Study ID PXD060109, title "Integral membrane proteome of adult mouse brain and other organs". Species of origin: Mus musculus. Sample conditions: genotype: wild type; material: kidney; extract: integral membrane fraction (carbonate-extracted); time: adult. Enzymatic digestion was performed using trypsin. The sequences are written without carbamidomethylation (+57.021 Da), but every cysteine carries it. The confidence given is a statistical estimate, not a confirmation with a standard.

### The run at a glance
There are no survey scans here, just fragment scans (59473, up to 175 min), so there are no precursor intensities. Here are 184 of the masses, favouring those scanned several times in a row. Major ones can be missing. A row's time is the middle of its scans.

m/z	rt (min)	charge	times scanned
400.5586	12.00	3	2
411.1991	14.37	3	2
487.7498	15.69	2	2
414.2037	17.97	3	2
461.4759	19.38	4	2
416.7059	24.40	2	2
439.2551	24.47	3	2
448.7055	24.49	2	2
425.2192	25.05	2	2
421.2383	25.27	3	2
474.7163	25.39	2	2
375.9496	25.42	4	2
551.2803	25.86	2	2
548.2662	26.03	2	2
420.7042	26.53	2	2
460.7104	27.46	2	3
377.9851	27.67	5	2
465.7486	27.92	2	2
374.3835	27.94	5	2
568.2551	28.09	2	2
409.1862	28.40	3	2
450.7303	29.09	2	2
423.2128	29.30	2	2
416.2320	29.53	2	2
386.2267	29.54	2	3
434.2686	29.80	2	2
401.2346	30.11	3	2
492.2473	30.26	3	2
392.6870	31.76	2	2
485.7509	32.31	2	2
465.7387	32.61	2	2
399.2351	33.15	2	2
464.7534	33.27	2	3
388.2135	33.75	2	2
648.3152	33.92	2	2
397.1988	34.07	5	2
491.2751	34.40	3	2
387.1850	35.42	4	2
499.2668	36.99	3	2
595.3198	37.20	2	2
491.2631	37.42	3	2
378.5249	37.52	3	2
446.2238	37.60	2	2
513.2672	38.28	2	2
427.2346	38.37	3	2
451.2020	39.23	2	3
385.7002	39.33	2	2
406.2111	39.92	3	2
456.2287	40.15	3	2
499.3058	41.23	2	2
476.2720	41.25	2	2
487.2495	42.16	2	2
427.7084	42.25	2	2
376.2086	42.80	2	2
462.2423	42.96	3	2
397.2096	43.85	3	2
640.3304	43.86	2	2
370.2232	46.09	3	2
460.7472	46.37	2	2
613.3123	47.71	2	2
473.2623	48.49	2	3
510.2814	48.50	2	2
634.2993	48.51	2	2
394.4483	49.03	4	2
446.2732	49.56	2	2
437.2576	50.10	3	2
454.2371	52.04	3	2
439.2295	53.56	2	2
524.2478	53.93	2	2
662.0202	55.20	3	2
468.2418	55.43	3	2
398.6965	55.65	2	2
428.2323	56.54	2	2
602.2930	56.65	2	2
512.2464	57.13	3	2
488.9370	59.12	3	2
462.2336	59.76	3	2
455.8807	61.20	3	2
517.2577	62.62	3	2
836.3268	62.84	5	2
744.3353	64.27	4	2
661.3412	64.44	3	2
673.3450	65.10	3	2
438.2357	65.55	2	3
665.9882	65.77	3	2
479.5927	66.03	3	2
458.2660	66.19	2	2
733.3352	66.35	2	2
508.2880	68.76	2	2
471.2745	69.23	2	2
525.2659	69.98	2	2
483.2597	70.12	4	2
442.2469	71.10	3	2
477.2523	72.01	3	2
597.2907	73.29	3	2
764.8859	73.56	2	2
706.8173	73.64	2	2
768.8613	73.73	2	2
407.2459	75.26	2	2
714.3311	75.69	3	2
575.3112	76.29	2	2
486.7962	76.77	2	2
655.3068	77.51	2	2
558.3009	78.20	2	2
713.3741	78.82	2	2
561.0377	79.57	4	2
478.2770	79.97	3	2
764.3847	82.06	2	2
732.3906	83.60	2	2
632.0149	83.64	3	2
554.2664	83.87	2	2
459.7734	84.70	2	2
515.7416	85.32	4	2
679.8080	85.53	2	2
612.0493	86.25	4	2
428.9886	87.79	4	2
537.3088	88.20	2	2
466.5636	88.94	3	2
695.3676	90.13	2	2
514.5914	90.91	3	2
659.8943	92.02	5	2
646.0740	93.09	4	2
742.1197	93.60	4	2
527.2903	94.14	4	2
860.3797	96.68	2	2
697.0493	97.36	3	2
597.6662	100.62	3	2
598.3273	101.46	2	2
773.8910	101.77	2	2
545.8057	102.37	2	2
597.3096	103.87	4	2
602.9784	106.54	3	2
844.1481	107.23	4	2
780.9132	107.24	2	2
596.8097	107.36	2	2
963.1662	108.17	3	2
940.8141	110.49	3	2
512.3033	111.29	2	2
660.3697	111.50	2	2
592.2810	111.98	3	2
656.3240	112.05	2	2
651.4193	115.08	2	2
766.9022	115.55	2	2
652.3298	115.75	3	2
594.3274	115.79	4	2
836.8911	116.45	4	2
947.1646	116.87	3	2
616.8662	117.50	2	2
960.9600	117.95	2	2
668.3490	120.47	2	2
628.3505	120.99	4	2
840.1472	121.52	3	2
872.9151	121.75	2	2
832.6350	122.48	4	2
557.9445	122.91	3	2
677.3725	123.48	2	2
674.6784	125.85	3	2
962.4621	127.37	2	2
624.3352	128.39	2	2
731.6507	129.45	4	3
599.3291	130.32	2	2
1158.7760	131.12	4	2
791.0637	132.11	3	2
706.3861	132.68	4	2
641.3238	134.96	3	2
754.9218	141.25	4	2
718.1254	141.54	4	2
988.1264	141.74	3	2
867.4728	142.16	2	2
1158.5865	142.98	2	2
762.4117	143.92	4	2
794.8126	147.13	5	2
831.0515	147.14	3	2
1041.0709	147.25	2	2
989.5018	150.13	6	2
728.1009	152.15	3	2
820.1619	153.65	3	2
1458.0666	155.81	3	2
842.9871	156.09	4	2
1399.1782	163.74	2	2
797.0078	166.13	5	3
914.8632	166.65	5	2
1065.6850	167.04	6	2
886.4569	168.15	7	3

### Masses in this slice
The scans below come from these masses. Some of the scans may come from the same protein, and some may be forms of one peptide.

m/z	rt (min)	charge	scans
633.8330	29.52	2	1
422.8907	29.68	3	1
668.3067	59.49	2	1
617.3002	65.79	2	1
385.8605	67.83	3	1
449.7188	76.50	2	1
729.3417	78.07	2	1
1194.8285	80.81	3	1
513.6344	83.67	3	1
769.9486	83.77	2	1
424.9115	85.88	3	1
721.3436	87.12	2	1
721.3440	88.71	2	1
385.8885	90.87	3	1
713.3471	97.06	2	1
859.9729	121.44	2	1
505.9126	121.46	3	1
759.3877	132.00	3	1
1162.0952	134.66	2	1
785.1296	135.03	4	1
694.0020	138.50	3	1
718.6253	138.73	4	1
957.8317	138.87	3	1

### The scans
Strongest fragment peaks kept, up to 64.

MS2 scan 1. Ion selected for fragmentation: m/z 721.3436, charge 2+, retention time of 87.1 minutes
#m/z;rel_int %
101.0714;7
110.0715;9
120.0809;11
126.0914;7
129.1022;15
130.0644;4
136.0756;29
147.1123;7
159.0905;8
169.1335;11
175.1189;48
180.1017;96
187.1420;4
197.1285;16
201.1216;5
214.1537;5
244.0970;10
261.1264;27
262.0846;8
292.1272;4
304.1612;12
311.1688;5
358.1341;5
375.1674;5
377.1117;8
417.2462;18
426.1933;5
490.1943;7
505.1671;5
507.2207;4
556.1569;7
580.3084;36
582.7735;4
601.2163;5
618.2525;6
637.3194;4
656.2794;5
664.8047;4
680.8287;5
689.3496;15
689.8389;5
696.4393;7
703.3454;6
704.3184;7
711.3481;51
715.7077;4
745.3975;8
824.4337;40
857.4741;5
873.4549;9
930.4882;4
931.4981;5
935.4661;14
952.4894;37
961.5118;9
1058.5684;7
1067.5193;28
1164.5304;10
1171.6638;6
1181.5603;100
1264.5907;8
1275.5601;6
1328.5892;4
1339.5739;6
Assignment: IM[+15.9949]NDQLMYLER (prob. 99%)
Source protein: Glutamate carboxypeptidase 2 (Folh1, O35409)
Explained peaks: 1181.5603 -> y9, 711.3481 -> y5, 175.1189 -> y1, 824.4337 -> y6, 952.4894 -> y7, 580.3084 -> y4, 136.0756 -> imm(Y), 1067.5193 -> y8, 261.1264 -> b2, 417.2462 -> y3, 197.1285 -> b2-64, 935.4661 -> y7-17, 304.1612 -> y2, 1164.5304 -> y9-17, 262.0846 -> int M[+15.9949]N, 377.1117 -> int M[+15.9949]ND, 1264.5907 -> y10-64, 101.0714 -> imm(Q), 490.1943 -> b4, 618.2525 -> b5, 505.1671 -> int M[+15.9949]NDQ, 375.1674 -> b3, 358.1341 -> int NDQ, 311.1688 -> b3-64, 664.8047 -> y10^2, 1328.5892 -> y10, 582.7735 -> y9-17^2

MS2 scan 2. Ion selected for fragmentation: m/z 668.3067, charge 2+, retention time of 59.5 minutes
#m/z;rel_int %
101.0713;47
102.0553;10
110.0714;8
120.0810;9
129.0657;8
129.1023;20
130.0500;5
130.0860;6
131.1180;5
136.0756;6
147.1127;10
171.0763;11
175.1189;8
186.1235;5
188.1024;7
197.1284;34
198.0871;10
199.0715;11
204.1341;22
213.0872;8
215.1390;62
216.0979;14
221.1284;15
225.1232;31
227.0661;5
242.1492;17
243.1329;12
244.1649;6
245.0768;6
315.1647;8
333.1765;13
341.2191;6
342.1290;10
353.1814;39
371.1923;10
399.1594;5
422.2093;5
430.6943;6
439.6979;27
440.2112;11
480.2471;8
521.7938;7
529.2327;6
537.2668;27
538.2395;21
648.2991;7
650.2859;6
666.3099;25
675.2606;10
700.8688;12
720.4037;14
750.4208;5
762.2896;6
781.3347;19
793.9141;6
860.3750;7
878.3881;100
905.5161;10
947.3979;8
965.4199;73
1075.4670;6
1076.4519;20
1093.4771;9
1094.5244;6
Assignment: ELQSPDEGFEGK (prob. 99%)
Source protein: Glutamate carboxypeptidase 2 (Folh1, O35409)
Explained peaks: 878.3881 -> y8, 965.4199 -> y9, 215.1390 -> a2, 101.0713 -> imm(Q), 353.1814 -> b3-18, 225.1232 -> b2-18, 537.2668 -> y5, 439.6979 -> y8^2, 666.3099 -> y6, 204.1341 -> y2, 538.2395 -> y10-18^2, 129.1023 -> y1-18, 1076.4519 -> y10-17, 781.3347 -> y7, 242.1492 -> int LQ, 216.0979 -> int QS, 333.1765 -> y3, 243.1329 -> b2, 440.2112 -> b4-18, 371.1923 -> b3, 342.1290 -> int PDE, 675.2606 -> int PDEGFE, 147.1127 -> y1, 198.0871 -> int QS-18, 102.0553 -> a1, 120.0810 -> imm(F), 1093.4771 -> y10, 315.1647 -> y3-18, 213.0872 -> int PD, 480.2471 -> y4, 648.2991 -> y6-18, 860.3750 -> y8-18, 188.1024 -> int QS-28, 245.0768 -> int DE, 430.6943 -> y8-18^2, 130.0860 -> y1-17, 1075.4670 -> y10-18, 227.0661 -> int DE-18, 186.1235 -> y2-18

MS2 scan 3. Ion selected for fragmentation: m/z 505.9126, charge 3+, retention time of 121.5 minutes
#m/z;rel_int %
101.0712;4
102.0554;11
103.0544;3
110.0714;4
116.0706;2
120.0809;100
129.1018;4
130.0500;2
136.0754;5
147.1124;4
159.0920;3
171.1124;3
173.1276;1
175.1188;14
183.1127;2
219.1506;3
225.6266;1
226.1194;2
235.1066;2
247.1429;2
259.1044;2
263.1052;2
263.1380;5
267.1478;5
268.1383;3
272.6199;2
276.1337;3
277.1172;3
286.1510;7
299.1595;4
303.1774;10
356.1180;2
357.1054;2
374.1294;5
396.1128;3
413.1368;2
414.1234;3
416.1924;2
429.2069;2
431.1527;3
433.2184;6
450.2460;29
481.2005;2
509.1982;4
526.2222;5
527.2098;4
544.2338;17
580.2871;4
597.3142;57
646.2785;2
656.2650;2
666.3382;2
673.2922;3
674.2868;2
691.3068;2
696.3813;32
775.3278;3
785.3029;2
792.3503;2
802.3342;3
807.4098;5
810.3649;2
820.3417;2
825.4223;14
Assignment: LGSGNDFEVFFQR (prob. 99%)
Source protein: Glutamate carboxypeptidase 2 (Folh1, O35409)
Explained peaks: 120.0809 -> imm(F), 597.3142 -> y4, 696.3813 -> y5, 450.2460 -> y3, 544.2338 -> b6, 825.4223 -> y6, 175.1188 -> y1, 102.0554 -> imm(E), 303.1774 -> y2, 286.1510 -> y2-17, 433.2184 -> y3-17, 807.4098 -> y6-18, 374.1294 -> int SGND, 526.2222 -> b6-18, 299.1595 -> y4^2, 101.0712 -> imm(Q), 580.2871 -> y4-17, 527.2098 -> b6-17, 219.1506 -> int VF-28, 276.1337 -> int FQ, 802.3342 -> b8-18, 673.2922 -> b7-18, 171.1124 -> b2, 277.1172 -> int FE, 247.1429 -> int VF, 820.3417 -> b8, 792.3503 -> a8, 429.2069 -> b5, 259.1044 -> int SGN, 691.3068 -> b7, 225.6266 -> y3^2

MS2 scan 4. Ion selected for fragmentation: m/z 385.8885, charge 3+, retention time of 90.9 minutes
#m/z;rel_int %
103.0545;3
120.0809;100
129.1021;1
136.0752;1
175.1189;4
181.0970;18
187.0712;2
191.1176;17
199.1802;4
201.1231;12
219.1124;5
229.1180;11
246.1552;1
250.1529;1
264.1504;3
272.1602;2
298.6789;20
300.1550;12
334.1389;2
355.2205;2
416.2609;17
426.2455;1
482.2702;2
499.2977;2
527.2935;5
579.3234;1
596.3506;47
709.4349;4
Assignment: AFIDLPGLPGR (prob. 50%) / AFIDPLGLPGR (prob. 25%)
These differ by one swap of neighbours.
Explained peaks (best match): 120.0809 -> imm(F), 596.3506 -> y6, 298.6789 -> y6^2, 191.1176 -> a2, 201.1231 -> int ID-28, 229.1180 -> int ID, 219.1124 -> b2, 709.4349 -> y7, 175.1189 -> y1, 355.2205 -> y7^2, 499.2977 -> y5, 482.2702 -> y5-17, 250.1529 -> y5^2, 579.3234 -> y6-17

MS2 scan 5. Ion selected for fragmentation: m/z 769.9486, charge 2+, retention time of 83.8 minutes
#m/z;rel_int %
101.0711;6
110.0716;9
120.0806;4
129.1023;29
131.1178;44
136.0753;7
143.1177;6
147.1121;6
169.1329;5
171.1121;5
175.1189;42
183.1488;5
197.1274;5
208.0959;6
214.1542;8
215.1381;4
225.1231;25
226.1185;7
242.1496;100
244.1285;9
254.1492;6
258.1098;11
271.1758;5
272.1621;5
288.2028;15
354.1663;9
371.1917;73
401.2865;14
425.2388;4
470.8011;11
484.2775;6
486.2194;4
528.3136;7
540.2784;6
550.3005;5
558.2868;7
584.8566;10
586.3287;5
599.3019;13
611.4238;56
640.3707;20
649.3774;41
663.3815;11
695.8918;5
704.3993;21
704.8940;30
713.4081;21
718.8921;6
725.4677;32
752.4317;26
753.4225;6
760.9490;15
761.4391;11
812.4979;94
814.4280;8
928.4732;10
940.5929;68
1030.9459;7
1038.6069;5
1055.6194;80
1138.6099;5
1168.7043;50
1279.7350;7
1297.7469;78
Assignment: LQELDKSNPILLR (prob. 99%)
Source protein: Glutamate carboxypeptidase 2 (Folh1, O35409)
Explained peaks: 242.1496 -> b2, 812.4979 -> y7, 1055.6194 -> y9, 1297.7469 -> y11, 371.1917 -> b3, 940.5929 -> y8, 611.4238 -> y5, 1168.7043 -> y10, 175.1189 -> y1, 649.3774 -> y11^2, 725.4677 -> y6, 704.8940 -> y12-17^2, 225.1231 -> b2-17, 713.4081 -> y12^2, 704.3993 -> y12-18^2, 640.3707 -> y11-18^2, 760.9490 -> prec-18^2, 288.2028 -> y2, 401.2865 -> y3, 599.3019 -> b5, 258.1098 -> int QE, 761.4391 -> prec-17^2, 470.8011 -> y8^2, 584.8566 -> y10^2, 928.4732 -> b8, 354.1663 -> b3-17, 244.1285 -> int DK, 214.1542 -> a2, 814.4280 -> b7, 528.3136 -> y9^2, 1279.7350 -> y11-18, 101.0711 -> imm(Q), 484.2775 -> b4, 271.1758 -> y2-17, 1138.6099 -> b10, 486.2194 -> int QELD

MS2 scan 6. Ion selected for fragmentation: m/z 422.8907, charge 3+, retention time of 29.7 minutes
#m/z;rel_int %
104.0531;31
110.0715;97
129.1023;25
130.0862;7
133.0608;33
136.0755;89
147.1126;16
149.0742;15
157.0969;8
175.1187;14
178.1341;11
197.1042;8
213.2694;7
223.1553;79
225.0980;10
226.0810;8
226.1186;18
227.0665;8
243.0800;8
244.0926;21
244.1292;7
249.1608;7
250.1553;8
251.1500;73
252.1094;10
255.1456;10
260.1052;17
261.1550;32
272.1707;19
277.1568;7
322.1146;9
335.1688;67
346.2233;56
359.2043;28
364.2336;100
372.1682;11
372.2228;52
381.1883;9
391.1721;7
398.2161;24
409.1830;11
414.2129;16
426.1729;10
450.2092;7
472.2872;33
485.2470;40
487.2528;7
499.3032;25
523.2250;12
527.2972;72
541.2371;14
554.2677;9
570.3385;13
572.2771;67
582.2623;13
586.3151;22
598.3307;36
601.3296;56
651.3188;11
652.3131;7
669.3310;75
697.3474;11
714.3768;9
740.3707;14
Assignment: HIIYAPSSHNK (prob. 99%)
Source protein: Glutamate carboxypeptidase 2 (Folh1, O35409)
Explained peaks: 364.2336 -> b3, 110.0715 -> imm(H), 136.0755 -> imm(Y), 223.1553 -> a2, 669.3310 -> y6, 251.1500 -> b2, 527.2972 -> b4, 335.1688 -> y6^2, 572.2771 -> y5, 346.2233 -> b3-18, 485.2470 -> y4, 598.3307 -> b5, 261.1550 -> y2, 499.3032 -> a4, 129.1023 -> y1-18, 398.2161 -> y3, 147.1126 -> y1, 740.3707 -> y7, 570.3385 -> a5, 523.2250 -> int PSSHN, 651.3188 -> y6-18, 409.1830 -> int PSSH, 255.1456 -> b4-18^2, 225.0980 -> int SH, 252.1094 -> int HN, 426.1729 -> int SSHN, 381.1883 -> y3-17, 554.2677 -> y5-18, 197.1042 -> int SH-28, 277.1568 -> int IY, 130.0862 -> y1-17, 249.1608 -> int IY-28, 244.1292 -> y2-17
Likely co-fragmented peptide: MQVDPQK (2+, m/z 423.21): 260.1052 -> b2, 372.2228 -> y3, 487.2528 -> y4, 586.3151 -> y5, 714.3768 -> y6

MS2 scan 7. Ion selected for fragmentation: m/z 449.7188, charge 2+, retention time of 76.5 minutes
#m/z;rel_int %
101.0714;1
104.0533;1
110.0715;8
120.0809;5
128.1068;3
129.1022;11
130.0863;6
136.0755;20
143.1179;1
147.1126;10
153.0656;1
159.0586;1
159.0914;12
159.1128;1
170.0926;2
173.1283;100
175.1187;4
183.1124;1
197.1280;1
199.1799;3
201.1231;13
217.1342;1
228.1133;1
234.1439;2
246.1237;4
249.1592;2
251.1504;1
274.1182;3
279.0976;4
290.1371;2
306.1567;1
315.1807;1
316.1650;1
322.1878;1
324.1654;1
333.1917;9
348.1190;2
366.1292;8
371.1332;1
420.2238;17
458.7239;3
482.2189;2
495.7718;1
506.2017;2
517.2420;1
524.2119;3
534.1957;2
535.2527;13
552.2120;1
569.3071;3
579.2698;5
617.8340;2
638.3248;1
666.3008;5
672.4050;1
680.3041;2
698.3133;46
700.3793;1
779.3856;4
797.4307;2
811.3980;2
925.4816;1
Assignment: SLYDSWK (prob. 99%)
Source protein: Glutamate carboxypeptidase 2 (Folh1, O35409)
Explained peaks: 173.1283 -> a2, 698.3133 -> y5, 136.0755 -> imm(Y), 420.2238 -> y3, 201.1231 -> b2, 535.2527 -> y4, 159.0914 -> imm(W), 129.1022 -> y1-18, 147.1126 -> y1, 333.1917 -> y2, 366.1292 -> int YDS, 130.0863 -> y1-17, 279.0976 -> int YD, 246.1237 -> int SW-28, 274.1182 -> int SW, 680.3041 -> y5-18, 348.1190 -> int YDS-18, 811.3980 -> y6, 316.1650 -> y2-17, 183.1124 -> b2-18, 552.2120 -> int YDSW, 315.1807 -> y2-18, 517.2420 -> y4-18

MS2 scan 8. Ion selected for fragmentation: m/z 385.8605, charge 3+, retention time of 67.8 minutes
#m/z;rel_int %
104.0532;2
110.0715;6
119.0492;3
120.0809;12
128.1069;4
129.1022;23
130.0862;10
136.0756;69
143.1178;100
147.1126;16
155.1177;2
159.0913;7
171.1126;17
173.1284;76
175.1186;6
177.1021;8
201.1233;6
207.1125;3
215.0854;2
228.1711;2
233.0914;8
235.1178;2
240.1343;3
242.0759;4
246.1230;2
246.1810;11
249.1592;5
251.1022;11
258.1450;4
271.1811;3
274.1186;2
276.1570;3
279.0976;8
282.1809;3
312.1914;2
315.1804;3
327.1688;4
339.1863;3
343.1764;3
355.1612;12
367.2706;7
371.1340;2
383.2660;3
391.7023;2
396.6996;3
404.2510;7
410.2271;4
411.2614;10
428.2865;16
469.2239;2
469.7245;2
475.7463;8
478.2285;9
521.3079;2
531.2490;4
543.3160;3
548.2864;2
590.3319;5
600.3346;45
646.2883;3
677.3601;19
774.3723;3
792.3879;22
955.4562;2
Compared with scan 7, this peptide measures about 257.14 Da heavier. The peaks in common include scan 7's b2 and y1. Shifted by that mass: that scan's y2 to 590.3319 (y4 here), y3 to 677.3601 (y5 here), y4 to 792.3879 (y6 here), y5 to 955.4562 (y7 here).
Assignment: SLYDSWKEK (prob. 99%)
Source protein: Glutamate carboxypeptidase 2 (Folh1, O35409)
Explained peaks: 173.1284 -> a2, 136.0756 -> imm(Y), 129.1022 -> y1-18, 792.3879 -> y6, 677.3601 -> y5, 147.1126 -> y1, 251.1022 -> int YD-28, 130.0862 -> y1-17, 478.2285 -> y7^2, 279.0976 -> int YD, 159.0913 -> imm(W), 404.2510 -> y3, 201.1233 -> b2, 590.3319 -> y4, 258.1450 -> y2-18, 315.1804 -> int WK, 774.3723 -> y6-18, 276.1570 -> y2, 339.1863 -> y5^2, 396.6996 -> y6^2, 274.1186 -> int SW, 955.4562 -> y7, 469.7245 -> y7-17^2, 246.1230 -> int SW-28, 469.2239 -> y7-18^2

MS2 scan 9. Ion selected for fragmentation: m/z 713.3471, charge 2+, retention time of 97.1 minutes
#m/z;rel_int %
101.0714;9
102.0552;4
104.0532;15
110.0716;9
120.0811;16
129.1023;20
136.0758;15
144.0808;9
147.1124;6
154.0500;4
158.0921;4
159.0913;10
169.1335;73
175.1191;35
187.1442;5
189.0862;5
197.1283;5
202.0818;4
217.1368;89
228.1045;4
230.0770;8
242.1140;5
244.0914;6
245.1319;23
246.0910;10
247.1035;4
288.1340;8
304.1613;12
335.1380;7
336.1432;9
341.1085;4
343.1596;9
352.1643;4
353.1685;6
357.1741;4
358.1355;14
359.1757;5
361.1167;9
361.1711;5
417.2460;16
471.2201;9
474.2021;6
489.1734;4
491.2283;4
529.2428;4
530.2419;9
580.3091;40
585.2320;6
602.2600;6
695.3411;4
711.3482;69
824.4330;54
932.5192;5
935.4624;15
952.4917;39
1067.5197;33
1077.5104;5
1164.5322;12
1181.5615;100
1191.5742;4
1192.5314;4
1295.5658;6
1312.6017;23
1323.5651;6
Relative to scan 1, the neutral mass is about 15.99 Da lighter. Recurring here: scan 1's y2, y3, y4, y5, y6, y7, y8 and y9. Moved by the same mass: scan 1's b2 to 245.1319, b3 to 359.1757, b4 to 474.2021, b5 to 602.2600, y10 to 1312.6017.
Assignment: IMNDQLMYLER (prob. 99%)
Source protein: Glutamate carboxypeptidase 2 (Folh1, O35409)
Explained peaks: 1181.5615 -> y9, 217.1368 -> a2, 711.3482 -> y5, 824.4330 -> y6, 580.3091 -> y4, 952.4917 -> y7, 175.1191 -> y1, 1067.5197 -> y8, 1312.6017 -> y10, 245.1319 -> b2, 417.2460 -> y3, 104.0532 -> imm(M), 136.0758 -> imm(Y), 935.4624 -> y7-17, 358.1355 -> int NDQ, 1164.5322 -> y9-17, 304.1613 -> y2, 246.0910 -> int MN, 471.2201 -> int NDQL, 361.1167 -> int MND, 101.0714 -> imm(Q), 230.0770 -> int ND, 474.2021 -> b4, 585.2320 -> b5-17, 1295.5658 -> y10-17, 602.2600 -> b5, 244.0914 -> int DQ, 359.1757 -> b3, 489.1734 -> int MNDQ, 357.1741 -> int DQL, 102.0552 -> imm(E), 158.0921 -> y1-17, 202.0818 -> int ND-28

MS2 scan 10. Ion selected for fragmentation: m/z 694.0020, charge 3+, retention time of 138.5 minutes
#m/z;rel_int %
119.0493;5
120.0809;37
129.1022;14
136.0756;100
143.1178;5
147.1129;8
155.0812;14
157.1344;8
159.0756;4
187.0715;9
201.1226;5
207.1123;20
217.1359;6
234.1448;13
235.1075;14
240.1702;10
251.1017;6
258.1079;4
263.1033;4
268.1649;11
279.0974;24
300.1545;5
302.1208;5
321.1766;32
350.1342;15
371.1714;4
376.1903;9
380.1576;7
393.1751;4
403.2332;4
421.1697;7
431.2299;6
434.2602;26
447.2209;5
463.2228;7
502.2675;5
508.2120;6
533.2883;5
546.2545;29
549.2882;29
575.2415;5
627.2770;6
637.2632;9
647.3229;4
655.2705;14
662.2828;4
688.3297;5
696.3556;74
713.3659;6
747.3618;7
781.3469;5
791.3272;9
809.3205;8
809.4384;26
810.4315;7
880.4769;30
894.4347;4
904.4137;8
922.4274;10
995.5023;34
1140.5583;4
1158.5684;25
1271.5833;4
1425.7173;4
Assignment: YAGESFPGIYDALFDISSK (prob. 99%)
Source protein: Glutamate carboxypeptidase 2 (Folh1, O35409)
Explained peaks: 136.0756 -> imm(Y), 696.3556 -> y6, 120.0809 -> imm(F), 995.5023 -> y9, 321.1766 -> y3, 880.4769 -> y8, 546.2545 -> int PGIYD, 549.2882 -> y5, 809.4384 -> y7, 434.2602 -> y4, 1158.5684 -> y10, 279.0974 -> int YD, 207.1123 -> a2, 350.1342 -> int YDA, 155.0812 -> int PG, 129.1022 -> y1-18, 655.2705 -> b6, 235.1075 -> b2, 234.1448 -> y2, 268.1649 -> int PGI, 922.4274 -> b9, 791.3272 -> b8-18, 187.0715 -> int GE, 637.2632 -> b6-18, 147.1129 -> y1, 904.4137 -> b9-18, 421.1697 -> b4, 431.2299 -> int PGIY, 251.1017 -> int YD-28, 713.3659 -> y13^2, 627.2770 -> a6, 447.2209 -> int DALF, 688.3297 -> prec-17^3, 300.1545 -> int DAL, 201.1226 -> int IS, 393.1751 -> a4, 894.4347 -> a9, 258.1079 -> int AGE, 263.1033 -> int FD, 1140.5583 -> y10-18, 159.0756 -> int GE-28, 1425.7173 -> y13

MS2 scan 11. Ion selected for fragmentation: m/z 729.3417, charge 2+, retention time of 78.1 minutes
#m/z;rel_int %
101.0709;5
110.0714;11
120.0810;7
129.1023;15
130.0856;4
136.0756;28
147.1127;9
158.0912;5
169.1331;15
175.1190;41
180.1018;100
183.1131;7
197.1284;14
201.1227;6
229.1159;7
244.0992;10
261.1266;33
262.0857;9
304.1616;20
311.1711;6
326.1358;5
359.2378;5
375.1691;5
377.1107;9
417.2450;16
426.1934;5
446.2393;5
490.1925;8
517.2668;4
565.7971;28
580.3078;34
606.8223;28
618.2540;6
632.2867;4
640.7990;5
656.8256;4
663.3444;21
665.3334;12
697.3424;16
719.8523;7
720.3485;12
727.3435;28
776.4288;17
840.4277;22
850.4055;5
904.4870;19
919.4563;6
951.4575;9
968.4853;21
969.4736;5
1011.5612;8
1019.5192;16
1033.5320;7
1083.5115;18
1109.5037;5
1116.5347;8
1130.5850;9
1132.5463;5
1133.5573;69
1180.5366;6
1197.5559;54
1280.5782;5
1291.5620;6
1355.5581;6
Compared with scan 1, this peptide measures about 16.00 Da heavier. The peaks in common include that scan's b2, b3, b4, b5, y1, y2, y3 and y4. Shifted by that mass: scan 1's y5 to 727.3435, y6 to 840.4277, y7 to 968.4853, y8 to 1083.5115, y9 to 1197.5559.
Assignment: IM[+15.9949]NDQLM[+15.9949]YLER (prob. 99%)
Source protein: Glutamate carboxypeptidase 2 (Folh1, O35409)
Explained peaks: 1133.5573 -> y9-64, 1197.5559 -> y9, 175.1190 -> y1, 580.3078 -> y4, 261.1266 -> b2, 727.3435 -> y5, 136.0756 -> imm(Y), 840.4277 -> y6, 968.4853 -> y7, 663.3444 -> y5-64, 304.1616 -> y2, 904.4870 -> y7-64, 1083.5115 -> y8, 776.4288 -> y6-64, 1019.5192 -> y8-64, 697.3424 -> prec-64^2, 417.2450 -> y3, 197.1284 -> b2-64, 951.4575 -> y7-17, 377.1107 -> int M[+15.9949]ND, 490.1925 -> b4, 618.2540 -> b5, 311.1711 -> b3-64, 1180.5366 -> y9-17, 375.1691 -> b3, 158.0912 -> y1-17, 101.0709 -> imm(Q)

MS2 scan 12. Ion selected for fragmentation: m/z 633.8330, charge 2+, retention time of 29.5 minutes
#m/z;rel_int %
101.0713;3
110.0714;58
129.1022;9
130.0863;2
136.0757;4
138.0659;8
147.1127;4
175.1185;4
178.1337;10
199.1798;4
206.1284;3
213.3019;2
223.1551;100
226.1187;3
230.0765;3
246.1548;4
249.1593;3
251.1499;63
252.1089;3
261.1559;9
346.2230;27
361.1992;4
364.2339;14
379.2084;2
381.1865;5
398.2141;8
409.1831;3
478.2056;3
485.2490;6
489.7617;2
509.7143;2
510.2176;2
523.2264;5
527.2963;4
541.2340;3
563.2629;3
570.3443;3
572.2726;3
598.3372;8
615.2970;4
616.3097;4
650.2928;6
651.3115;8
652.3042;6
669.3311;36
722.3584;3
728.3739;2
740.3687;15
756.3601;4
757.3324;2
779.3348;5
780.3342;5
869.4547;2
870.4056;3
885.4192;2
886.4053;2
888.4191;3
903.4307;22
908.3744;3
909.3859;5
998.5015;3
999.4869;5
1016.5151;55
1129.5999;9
Same neutral mass as scan 6, at another charge and at about the same time. The peaks in common include that scan's b5, y1, y2, y3, y4, y5, y6 and y7.
Assignment: HIIYAPSSHNK (prob. 99%)
Source protein: Glutamate carboxypeptidase 2 (Folh1, O35409)
Explained peaks: 223.1551 -> a2, 251.1499 -> b2, 110.0714 -> imm(H), 1016.5151 -> y9, 669.3311 -> y6, 346.2230 -> b3-18, 903.4307 -> y8, 740.3687 -> y7, 364.2339 -> b3, 261.1559 -> y2, 129.1022 -> y1-18, 1129.5999 -> y10, 398.2141 -> y3, 598.3372 -> b5, 485.2490 -> y4, 652.3042 -> y6-17, 999.4869 -> y9-17, 523.2264 -> int PSSHN, 381.1865 -> y3-17, 136.0757 -> imm(Y), 527.2963 -> b4, 147.1127 -> y1, 998.5015 -> y9-18, 572.2726 -> y5, 252.1089 -> int HN, 409.1831 -> int PSSH, 722.3584 -> y7-18, 886.4053 -> y8-17, 885.4192 -> y8-18, 869.4547 -> b8, 130.0863 -> y1-17
Likely co-fragmented peptide: DNQEESGMEAR (2+, m/z 633.26): 175.1185 -> y1, 230.0765 -> b2, 246.1548 -> y2, 563.2629 -> y5, 650.2928 -> y6, 779.3348 -> y7, 908.3744 -> y8

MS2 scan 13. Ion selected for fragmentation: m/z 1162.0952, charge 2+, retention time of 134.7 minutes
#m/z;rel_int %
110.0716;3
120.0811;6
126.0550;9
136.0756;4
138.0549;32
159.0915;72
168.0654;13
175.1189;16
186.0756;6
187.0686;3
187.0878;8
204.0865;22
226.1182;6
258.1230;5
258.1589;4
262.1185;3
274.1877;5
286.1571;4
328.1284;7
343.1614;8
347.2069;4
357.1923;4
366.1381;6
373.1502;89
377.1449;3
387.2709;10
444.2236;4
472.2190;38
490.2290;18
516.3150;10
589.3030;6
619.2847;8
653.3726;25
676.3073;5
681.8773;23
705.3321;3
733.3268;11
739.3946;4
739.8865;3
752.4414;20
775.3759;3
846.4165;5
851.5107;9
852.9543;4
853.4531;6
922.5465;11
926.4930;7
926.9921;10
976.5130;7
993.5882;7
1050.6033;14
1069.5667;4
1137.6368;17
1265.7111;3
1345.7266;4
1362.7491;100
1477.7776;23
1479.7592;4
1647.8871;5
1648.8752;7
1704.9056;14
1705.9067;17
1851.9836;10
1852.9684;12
Assignment: DAWVFGGIDPQSGAAVVHEIVR (prob. 99%)
Source protein: Glutamate carboxypeptidase 2 (Folh1, O35409)
Explained peaks: 1362.7491 -> y13, 373.1502 -> b3, 159.0915 -> imm(W), 472.2190 -> b4, 653.3726 -> y5, 681.8773 -> y13^2, 1477.7776 -> y14, 752.4414 -> y6, 1137.6368 -> y11, 1705.9067 -> y17+i, 175.1189 -> y1, 1050.6033 -> y10, 1704.9056 -> y17, 733.3268 -> b7, 922.5465 -> y8, 926.9921 -> y18^2+i, 1851.9836 -> y18, 516.3150 -> y4, 387.2709 -> y3, 851.5107 -> y7, 343.1614 -> int GGID, 619.2847 -> b5, 926.4930 -> y18^2, 993.5882 -> y9, 226.1182 -> int PQ, 853.4531 -> y17^2+i, 120.0811 -> imm(F), 274.1877 -> y2, 258.1230 -> int AW, 1647.8871 -> y16, 676.3073 -> b6, 846.4165 -> b8, 739.3946 -> y14^2, 444.2236 -> a4, 852.9543 -> y17^2, 1345.7266 -> y13-17, 286.1571 -> int WV, 258.1589 -> int WV-28, 357.1923 -> int AWV, 705.3321 -> a7, 262.1185 -> int FGG, 187.0686 -> b2, 110.0716 -> imm(H)

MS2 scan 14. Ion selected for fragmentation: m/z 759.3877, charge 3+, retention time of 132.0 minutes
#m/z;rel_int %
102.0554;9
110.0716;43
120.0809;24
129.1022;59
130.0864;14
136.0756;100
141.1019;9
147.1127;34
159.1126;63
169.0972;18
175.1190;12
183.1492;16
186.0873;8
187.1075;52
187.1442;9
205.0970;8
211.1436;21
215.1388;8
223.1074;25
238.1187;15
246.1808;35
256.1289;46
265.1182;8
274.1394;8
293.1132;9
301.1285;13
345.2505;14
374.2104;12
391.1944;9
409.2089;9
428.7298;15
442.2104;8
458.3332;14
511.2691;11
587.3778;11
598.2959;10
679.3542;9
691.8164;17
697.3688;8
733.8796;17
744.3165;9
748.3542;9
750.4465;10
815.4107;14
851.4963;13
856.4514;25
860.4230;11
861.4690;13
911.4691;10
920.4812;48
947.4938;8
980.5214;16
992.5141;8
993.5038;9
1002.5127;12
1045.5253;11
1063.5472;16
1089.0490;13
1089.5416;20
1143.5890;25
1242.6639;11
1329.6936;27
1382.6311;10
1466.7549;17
Assignment: VSSYPLYHSVYETYELVVK (prob. 99%)
Source protein: Glutamate carboxypeptidase 2 (Folh1, O35409)
Explained peaks: 136.0756 -> imm(Y), 159.1126 -> a2, 129.1022 -> y1-18, 187.1075 -> b2, 920.4812 -> y15^2, 256.1289 -> b3-18, 110.0716 -> imm(H), 246.1808 -> y2, 147.1127 -> y1, 1329.6936 -> y11, 1143.5890 -> y9, 211.1436 -> int PL, 1089.5416 -> y18^2+i, 169.0972 -> b2-18, 733.8796 -> y12^2, 1466.7549 -> y12, 183.1492 -> int PL-28, 980.5214 -> y8, 345.2505 -> y3, 130.0864 -> y1-17, 458.3332 -> y4, 815.4107 -> y13^2, 851.4963 -> y7, 301.1285 -> int YH, 1089.0490 -> y18^2, 374.2104 -> int YPL, 511.2691 -> int PLYH, 1045.5253 -> y17^2, 1242.6639 -> y10, 587.3778 -> y5, 750.4465 -> y6, 598.2959 -> int PLYHS, 911.4691 -> y15-18^2, 293.1132 -> int YE, 102.0554 -> imm(E), 993.5038 -> y16-17^2, 697.3688 -> int PLYHSV, 265.1182 -> int TY, 274.1394 -> b3

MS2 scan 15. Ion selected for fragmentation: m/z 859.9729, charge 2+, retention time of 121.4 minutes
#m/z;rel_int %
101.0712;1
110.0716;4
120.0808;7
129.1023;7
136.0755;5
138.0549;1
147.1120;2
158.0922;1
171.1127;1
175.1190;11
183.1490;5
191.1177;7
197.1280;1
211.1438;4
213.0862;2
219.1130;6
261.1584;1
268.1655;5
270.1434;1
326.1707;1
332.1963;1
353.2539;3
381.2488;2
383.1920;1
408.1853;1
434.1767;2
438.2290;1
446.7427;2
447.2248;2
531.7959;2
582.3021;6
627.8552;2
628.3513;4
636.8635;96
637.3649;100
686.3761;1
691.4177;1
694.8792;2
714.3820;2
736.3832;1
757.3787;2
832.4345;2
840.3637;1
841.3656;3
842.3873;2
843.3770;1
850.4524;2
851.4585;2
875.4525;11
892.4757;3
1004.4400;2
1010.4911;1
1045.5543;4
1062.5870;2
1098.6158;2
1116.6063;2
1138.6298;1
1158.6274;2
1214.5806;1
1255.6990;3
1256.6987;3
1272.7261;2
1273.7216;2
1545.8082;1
Assignment: AFIDPLGLPGRPFYR (prob. 99%)
Source protein: Glutamate carboxypeptidase 2 (Folh1, O35409)
Explained peaks: 637.3649 -> y11^2+i, 636.8635 -> y11^2, 875.4525 -> y7-17, 175.1190 -> y1, 191.1177 -> a2, 120.0808 -> imm(F), 219.1130 -> b2, 582.3021 -> y4, 268.1655 -> int PLG, 136.0755 -> imm(Y), 183.1490 -> int PL-28, 628.3513 -> y11-17^2, 1045.5543 -> y9-17, 211.1438 -> int PL, 892.4757 -> y7, 1256.6987 -> y11-17+i, 1255.6990 -> y11-17, 381.2488 -> int PLGL, 1273.7216 -> y11+i, 714.3820 -> b7, 1272.7261 -> y11, 213.0862 -> int DP, 851.4585 -> prec-17^2, 447.2248 -> b4, 1062.5870 -> y9, 446.7427 -> y7^2, 531.7959 -> y9^2, 438.2290 -> y7-17^2, 261.1584 -> int FI, 383.1920 -> int DPLG, 326.1707 -> int IDP, 171.1127 -> int LG, 158.0922 -> y1-17, 332.1963 -> b3

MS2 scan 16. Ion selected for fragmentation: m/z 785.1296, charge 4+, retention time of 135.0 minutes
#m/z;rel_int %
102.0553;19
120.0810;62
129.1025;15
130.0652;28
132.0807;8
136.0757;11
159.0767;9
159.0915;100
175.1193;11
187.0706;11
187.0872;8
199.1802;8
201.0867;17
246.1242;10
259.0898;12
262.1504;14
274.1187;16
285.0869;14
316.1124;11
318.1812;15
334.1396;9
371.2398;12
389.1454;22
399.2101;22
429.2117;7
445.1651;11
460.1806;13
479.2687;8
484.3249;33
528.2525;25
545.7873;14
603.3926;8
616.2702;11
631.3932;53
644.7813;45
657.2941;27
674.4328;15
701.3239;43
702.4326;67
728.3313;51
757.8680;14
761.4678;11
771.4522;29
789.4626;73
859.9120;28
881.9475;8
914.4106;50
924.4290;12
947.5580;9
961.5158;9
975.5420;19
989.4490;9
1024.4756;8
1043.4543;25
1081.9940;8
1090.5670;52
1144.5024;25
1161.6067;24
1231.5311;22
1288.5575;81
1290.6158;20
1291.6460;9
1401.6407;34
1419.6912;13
Assignment: RTILFASWDAEEFGLLGSTEWAEEHSR (prob. 99%)
Source protein: Glutamate carboxypeptidase 2 (Folh1, O35409)
Explained peaks: 159.0915 -> imm(W), 1288.5575 -> y11, 789.4626 -> b7, 702.4326 -> b6, 120.0810 -> imm(F), 631.3932 -> b5, 1090.5670 -> b9, 728.3313 -> y6, 914.4106 -> y7, 644.7813 -> y11^2, 701.3239 -> y12^2, 1401.6407 -> y12, 484.3249 -> b4, 771.4522 -> b7-18, 859.9120 -> y15^2, 657.2941 -> y5, 1144.5024 -> y9, 1043.4543 -> y8, 528.2525 -> y4, 1161.6067 -> b10, 1231.5311 -> y10, 399.2101 -> y3, 389.1454 -> int SWD, 102.0553 -> imm(E), 975.5420 -> b8, 201.0867 -> int AE, 274.1187 -> int SW, 318.1812 -> int FGL, 674.4328 -> a6, 545.7873 -> b9^2, 757.8680 -> y13^2, 262.1504 -> y2, 1419.6912 -> b12, 460.1806 -> int ASWD, 924.4290 -> y16^2, 371.2398 -> b3, 187.0706 -> int DA, 616.2702 -> y10^2, 175.1193 -> y1, 316.1124 -> int DAE, 761.4678 -> a7, 246.1242 -> int SW-28, 159.0767 -> int AS, 334.1396 -> int EFG, 1024.4756 -> y18^2, 1081.9940 -> y19^2, 479.2687 -> b8-18^2

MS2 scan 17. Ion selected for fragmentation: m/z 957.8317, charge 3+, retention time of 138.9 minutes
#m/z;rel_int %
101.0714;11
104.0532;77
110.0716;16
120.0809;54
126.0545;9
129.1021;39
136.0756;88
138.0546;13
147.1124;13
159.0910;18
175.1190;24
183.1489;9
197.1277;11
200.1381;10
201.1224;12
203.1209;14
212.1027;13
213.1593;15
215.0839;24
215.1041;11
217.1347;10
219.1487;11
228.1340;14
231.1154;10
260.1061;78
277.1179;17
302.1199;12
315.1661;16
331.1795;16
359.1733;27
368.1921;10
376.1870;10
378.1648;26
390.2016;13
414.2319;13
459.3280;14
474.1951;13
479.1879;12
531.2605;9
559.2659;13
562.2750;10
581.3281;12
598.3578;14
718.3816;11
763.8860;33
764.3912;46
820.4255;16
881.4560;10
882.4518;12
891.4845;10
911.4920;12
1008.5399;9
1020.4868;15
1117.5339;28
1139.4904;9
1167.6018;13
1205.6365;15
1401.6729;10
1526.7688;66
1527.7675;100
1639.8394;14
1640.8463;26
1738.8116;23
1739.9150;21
Assignment: GAMVFELANSIVLPFDCQSYAVALKK (prob. 90%)
Source protein: Glutamate carboxypeptidase 2 (Folh1, O35409)
Explained peaks: 1527.7675 -> y13+i, 136.0756 -> imm(Y), 260.1061 -> b3, 104.0532 -> imm(M), 1526.7688 -> y13, 120.0809 -> imm(F), 764.3912 -> y13^2+i, 129.1021 -> y1-18, 763.8860 -> y13^2, 359.1733 -> b4, 1640.8463 -> y14+i, 820.4255 -> y14^2, 315.1661 -> int NSI, 331.1795 -> a4, 1020.4868 -> b10, 1639.8394 -> y14, 459.3280 -> y4, 414.2319 -> int NSIV, 147.1124 -> y1, 1167.6018 -> y10, 390.2016 -> int FEL, 101.0714 -> a2, 376.1870 -> int VFE

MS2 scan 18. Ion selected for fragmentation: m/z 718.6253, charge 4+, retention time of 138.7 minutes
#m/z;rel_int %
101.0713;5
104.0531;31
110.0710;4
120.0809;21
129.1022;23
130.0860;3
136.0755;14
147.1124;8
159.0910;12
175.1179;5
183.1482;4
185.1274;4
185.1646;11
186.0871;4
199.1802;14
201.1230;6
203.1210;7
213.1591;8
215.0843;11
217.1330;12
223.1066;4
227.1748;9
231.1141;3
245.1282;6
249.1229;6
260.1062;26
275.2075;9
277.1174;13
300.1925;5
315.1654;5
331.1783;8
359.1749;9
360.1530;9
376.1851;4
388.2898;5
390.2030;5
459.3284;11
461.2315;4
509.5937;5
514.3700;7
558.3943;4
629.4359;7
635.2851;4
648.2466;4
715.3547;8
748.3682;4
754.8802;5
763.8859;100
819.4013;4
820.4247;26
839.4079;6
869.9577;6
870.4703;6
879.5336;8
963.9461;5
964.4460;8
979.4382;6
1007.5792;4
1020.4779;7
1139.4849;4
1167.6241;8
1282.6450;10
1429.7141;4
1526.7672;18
The same neutral mass as scan 17, in a different charge state and at about the same time. The peaks in common include that scan's b4, b10, y1, y4, y10, y13, y13^2 and y14^2.
Assignment: GAMVFELANSIVLPFDCQSYAVALKK (prob. 99%)
Source protein: Glutamate carboxypeptidase 2 (Folh1, O35409)
Explained peaks: 763.8859 -> y13^2, 104.0531 -> imm(M), 820.4247 -> y14^2, 260.1062 -> b3, 129.1022 -> y1-18, 120.0809 -> imm(F), 1526.7672 -> y13, 136.0755 -> imm(Y), 277.1174 -> int FE, 217.1330 -> int PF-28, 459.3284 -> y4, 185.1646 -> int IV-28, 1282.6450 -> y11, 275.2075 -> y2, 359.1749 -> b4, 360.1530 -> int PFD, 715.3547 -> y12^2, 879.5336 -> y8, 213.1591 -> int IV, 331.1783 -> a4, 147.1124 -> y1, 1167.6241 -> y10, 1020.4779 -> b10, 629.4359 -> y6, 203.1210 -> int MV-28, 249.1229 -> int FE-28, 869.9577 -> y15^2, 245.1282 -> int PF, 201.1230 -> int SI, 390.2030 -> int FEL, 509.5937 -> y13^3, 101.0713 -> a2, 300.1925 -> int SIV, 388.2898 -> y3, 754.8802 -> y13-18^2, 315.1654 -> int NSI, 748.3682 -> b7, 558.3943 -> y5, 819.4013 -> b8, 185.1274 -> int LA, 635.2851 -> b6, 1429.7141 -> y12, 1007.5792 -> y9, 376.1851 -> int VFE, 648.2466 -> int PFDCQ, 186.0871 -> int AN, 231.1141 -> int MV, 130.0860 -> y1-17

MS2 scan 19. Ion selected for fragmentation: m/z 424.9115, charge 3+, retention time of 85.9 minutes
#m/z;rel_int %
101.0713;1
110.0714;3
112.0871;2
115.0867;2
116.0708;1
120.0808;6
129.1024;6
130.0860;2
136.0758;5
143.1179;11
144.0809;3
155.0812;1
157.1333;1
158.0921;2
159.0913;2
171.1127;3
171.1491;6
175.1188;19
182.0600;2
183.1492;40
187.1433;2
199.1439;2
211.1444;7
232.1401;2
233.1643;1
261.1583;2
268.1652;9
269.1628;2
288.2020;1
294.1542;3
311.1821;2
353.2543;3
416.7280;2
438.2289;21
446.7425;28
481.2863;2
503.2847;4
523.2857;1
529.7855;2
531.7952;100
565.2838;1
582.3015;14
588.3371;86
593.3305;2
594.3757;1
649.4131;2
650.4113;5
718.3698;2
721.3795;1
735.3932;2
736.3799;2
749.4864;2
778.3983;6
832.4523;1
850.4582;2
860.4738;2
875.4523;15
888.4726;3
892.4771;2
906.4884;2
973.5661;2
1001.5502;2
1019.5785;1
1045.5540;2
Compared with scan 15, this peptide measures about 446.22 Da lighter. Recurring here: that scan's y1, y4, y7, y7^2 and y9^2. Shifted by that mass: scan 15's b7 to 268.1652 (b3 here).
Assignment: PLGLPGRPFYR (prob. 99%)
Source protein: Glutamate carboxypeptidase 2 (Folh1, O35409)
Explained peaks: 531.7952 -> y9^2, 588.3371 -> y10^2, 183.1492 -> a2, 446.7425 -> y7^2, 438.2289 -> y7-17^2, 175.1188 -> y1, 875.4523 -> y7-17, 582.3015 -> y4, 143.1179 -> int LG-28, 268.1652 -> b3, 211.1444 -> b2, 120.0808 -> imm(F), 778.3983 -> y6-17, 136.0758 -> imm(Y), 503.2847 -> y8^2, 171.1127 -> int LG, 311.1821 -> int PGR, 112.0871 -> imm(R-17), 892.4771 -> y7, 158.0921 -> y1-17, 718.3698 -> int PGRPFY, 1045.5540 -> y9-17, 155.0812 -> int PG, 721.3795 -> y5-17, 523.2857 -> y9-17^2

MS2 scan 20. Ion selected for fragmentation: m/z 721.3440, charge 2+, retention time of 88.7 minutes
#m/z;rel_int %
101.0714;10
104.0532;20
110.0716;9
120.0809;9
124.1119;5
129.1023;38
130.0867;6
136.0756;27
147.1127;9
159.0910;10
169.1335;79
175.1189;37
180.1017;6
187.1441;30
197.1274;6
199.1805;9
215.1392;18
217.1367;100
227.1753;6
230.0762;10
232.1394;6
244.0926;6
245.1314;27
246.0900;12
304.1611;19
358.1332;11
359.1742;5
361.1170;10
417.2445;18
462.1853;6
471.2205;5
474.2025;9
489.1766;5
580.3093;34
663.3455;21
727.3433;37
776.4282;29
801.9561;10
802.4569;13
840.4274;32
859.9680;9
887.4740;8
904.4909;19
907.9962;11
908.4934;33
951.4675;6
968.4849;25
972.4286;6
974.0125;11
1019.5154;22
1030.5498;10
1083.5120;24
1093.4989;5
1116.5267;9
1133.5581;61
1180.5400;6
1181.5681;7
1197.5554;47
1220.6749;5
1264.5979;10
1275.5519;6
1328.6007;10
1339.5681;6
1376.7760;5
Same precursor as scan 1, but 2 min later. A modification may sit on another residue here, which would move the fragments between the two sites. Shared peaks include scan 1's y1, y2, y3, y4 and y10.
Assignment: IMNDQLM[+15.9949]YLER (prob. 99%)
Source protein: Glutamate carboxypeptidase 2 (Folh1, O35409)
Explained peaks: 217.1367 -> a2, 1133.5581 -> y9-64, 1197.5554 -> y9, 175.1189 -> y1, 727.3433 -> y5, 580.3093 -> y4, 840.4274 -> y6, 776.4282 -> y6-64, 136.0756 -> imm(Y), 245.1314 -> b2, 968.4849 -> y7, 1083.5120 -> y8, 1019.5154 -> y8-64, 663.3455 -> y5-64, 104.0532 -> imm(M), 304.1611 -> y2, 904.4909 -> y7-64, 417.2445 -> y3, 246.0900 -> int MN, 358.1332 -> int NDQ, 230.0762 -> int ND, 1264.5979 -> y10-64, 1328.6007 -> y10, 361.1170 -> int MND, 101.0714 -> imm(Q), 474.2025 -> b4, 951.4675 -> y7-17, 244.0926 -> int DQ, 471.2205 -> int NDQL, 489.1766 -> int MNDQ, 359.1742 -> b3

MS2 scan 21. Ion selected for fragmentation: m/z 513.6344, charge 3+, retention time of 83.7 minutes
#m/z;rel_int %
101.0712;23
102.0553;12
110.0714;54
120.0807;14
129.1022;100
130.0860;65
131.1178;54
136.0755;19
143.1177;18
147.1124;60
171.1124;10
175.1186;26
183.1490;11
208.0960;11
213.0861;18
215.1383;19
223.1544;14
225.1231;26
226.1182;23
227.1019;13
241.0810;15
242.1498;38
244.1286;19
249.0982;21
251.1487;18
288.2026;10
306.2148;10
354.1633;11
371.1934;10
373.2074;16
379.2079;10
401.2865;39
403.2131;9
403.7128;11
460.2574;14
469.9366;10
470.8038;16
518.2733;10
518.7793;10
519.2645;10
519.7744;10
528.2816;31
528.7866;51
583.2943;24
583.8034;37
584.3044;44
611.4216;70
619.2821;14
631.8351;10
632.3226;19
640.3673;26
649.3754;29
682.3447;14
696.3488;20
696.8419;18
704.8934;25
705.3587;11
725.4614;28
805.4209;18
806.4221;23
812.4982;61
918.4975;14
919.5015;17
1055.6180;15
The same neutral mass as scan 5, in a different charge state and at about the same time. Recurring here: scan 5's y2, y3, y5, y6, y7, y8^2, y9 and y11^2.
Assignment: LQELDKSNPILLR (prob. 99%)
Source protein: Glutamate carboxypeptidase 2 (Folh1, O35409)
Explained peaks: 611.4216 -> y5, 812.4982 -> y7, 401.2865 -> y3, 242.1498 -> b2, 649.3754 -> y11^2, 725.4614 -> y6, 175.1186 -> y1, 640.3673 -> y11-18^2, 225.1231 -> b2-17, 704.8934 -> y12-17^2, 101.0712 -> imm(Q), 470.8038 -> y8^2, 1055.6180 -> y9, 102.0553 -> imm(E), 354.1633 -> b3-17, 288.2026 -> y2, 306.2148 -> y5^2, 371.1934 -> b3

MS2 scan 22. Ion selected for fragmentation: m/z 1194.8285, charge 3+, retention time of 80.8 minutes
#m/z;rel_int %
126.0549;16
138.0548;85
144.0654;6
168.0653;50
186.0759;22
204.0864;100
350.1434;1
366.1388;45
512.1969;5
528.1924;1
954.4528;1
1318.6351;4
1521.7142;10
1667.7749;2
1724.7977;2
Assignment: unassigned

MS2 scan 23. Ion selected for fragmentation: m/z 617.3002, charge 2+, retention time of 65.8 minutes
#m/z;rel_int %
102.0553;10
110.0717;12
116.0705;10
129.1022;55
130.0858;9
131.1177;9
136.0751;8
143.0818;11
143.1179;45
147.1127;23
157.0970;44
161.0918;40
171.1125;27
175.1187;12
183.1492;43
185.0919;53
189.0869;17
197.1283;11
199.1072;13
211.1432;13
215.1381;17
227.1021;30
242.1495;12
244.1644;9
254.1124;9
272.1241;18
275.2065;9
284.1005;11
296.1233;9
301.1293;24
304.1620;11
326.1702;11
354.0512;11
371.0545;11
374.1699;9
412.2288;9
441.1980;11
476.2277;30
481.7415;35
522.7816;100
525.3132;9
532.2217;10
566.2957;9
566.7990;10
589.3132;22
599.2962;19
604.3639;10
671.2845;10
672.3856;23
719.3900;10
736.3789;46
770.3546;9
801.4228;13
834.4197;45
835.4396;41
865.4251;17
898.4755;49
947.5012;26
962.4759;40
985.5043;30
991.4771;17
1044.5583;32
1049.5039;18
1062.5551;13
Assignment: SPSPEFIGM[+15.9949]PR (prob. 99%)
Source protein: Glutamate carboxypeptidase 2 (Folh1, O35409)
Explained peaks: 185.0919 -> b2, 898.4755 -> y8-64, 736.3789 -> y6, 157.0970 -> a2, 962.4759 -> y8, 481.7415 -> y8^2, 476.2277 -> y4, 985.5043 -> y9-64, 672.3856 -> y6-64, 589.3132 -> y5, 1049.5039 -> y9, 272.1241 -> b3, 865.4251 -> y7, 801.4228 -> y7-64, 175.1187 -> y1, 102.0553 -> imm(E), 412.2288 -> y4-64, 525.3132 -> y5-64, 254.1124 -> b3-18, 374.1699 -> int PEF

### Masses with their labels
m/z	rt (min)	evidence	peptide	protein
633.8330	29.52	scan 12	HIIYAPSSHNK	Folh1
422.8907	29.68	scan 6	HIIYAPSSHNK	Folh1
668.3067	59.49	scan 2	ELQSPDEGFEGK	Folh1
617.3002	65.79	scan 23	SPSPEFIGM[+15.9949]PR	Folh1
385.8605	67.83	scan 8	SLYDSWKEK	Folh1
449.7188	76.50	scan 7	SLYDSWK	Folh1
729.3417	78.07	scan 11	IM[+15.9949]NDQLM[+15.9949]YLER	Folh1
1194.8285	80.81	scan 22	not assigned	-
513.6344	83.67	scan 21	LQELDKSNPILLR	Folh1
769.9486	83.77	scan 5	LQELDKSNPILLR	Folh1
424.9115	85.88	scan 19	PLGLPGRPFYR	Folh1
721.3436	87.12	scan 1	IM[+15.9949]NDQLMYLER	Folh1
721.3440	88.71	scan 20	IMNDQLM[+15.9949]YLER	Folh1
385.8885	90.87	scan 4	AFIDLPGLPGR (only a guess)	-
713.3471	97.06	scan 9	IMNDQLMYLER	Folh1
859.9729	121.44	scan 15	AFIDPLGLPGRPFYR	Folh1
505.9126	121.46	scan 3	LGSGNDFEVFFQR	Folh1
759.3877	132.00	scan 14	VSSYPLYHSVYETYELVVK	Folh1
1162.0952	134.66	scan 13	DAWVFGGIDPQSGAAVVHEIVR	Folh1
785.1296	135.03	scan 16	RTILFASWDAEEFGLLGSTEWAEEHSR	Folh1
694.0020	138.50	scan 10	YAGESFPGIYDALFDISSK	Folh1
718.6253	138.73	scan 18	GAMVFELANSIVLPFDCQSYAVALKK	Folh1
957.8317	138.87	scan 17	GAMVFELANSIVLPFDCQSYAVALKK	Folh1

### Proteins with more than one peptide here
- Scans 1, 2, 3, 5, 6, 7, 8, 9, 10, 11, 12, 13, 14, 15, 16, 17, 18, 19, 20, 21 and 23: 15 peptides of Glutamate carboxypeptidase 2 (Folh1, O35409). These scans cover residues 381-402, 416-442, 482-513, 517-529, 548-566, 583-608 and 652-720 of its 752 residues.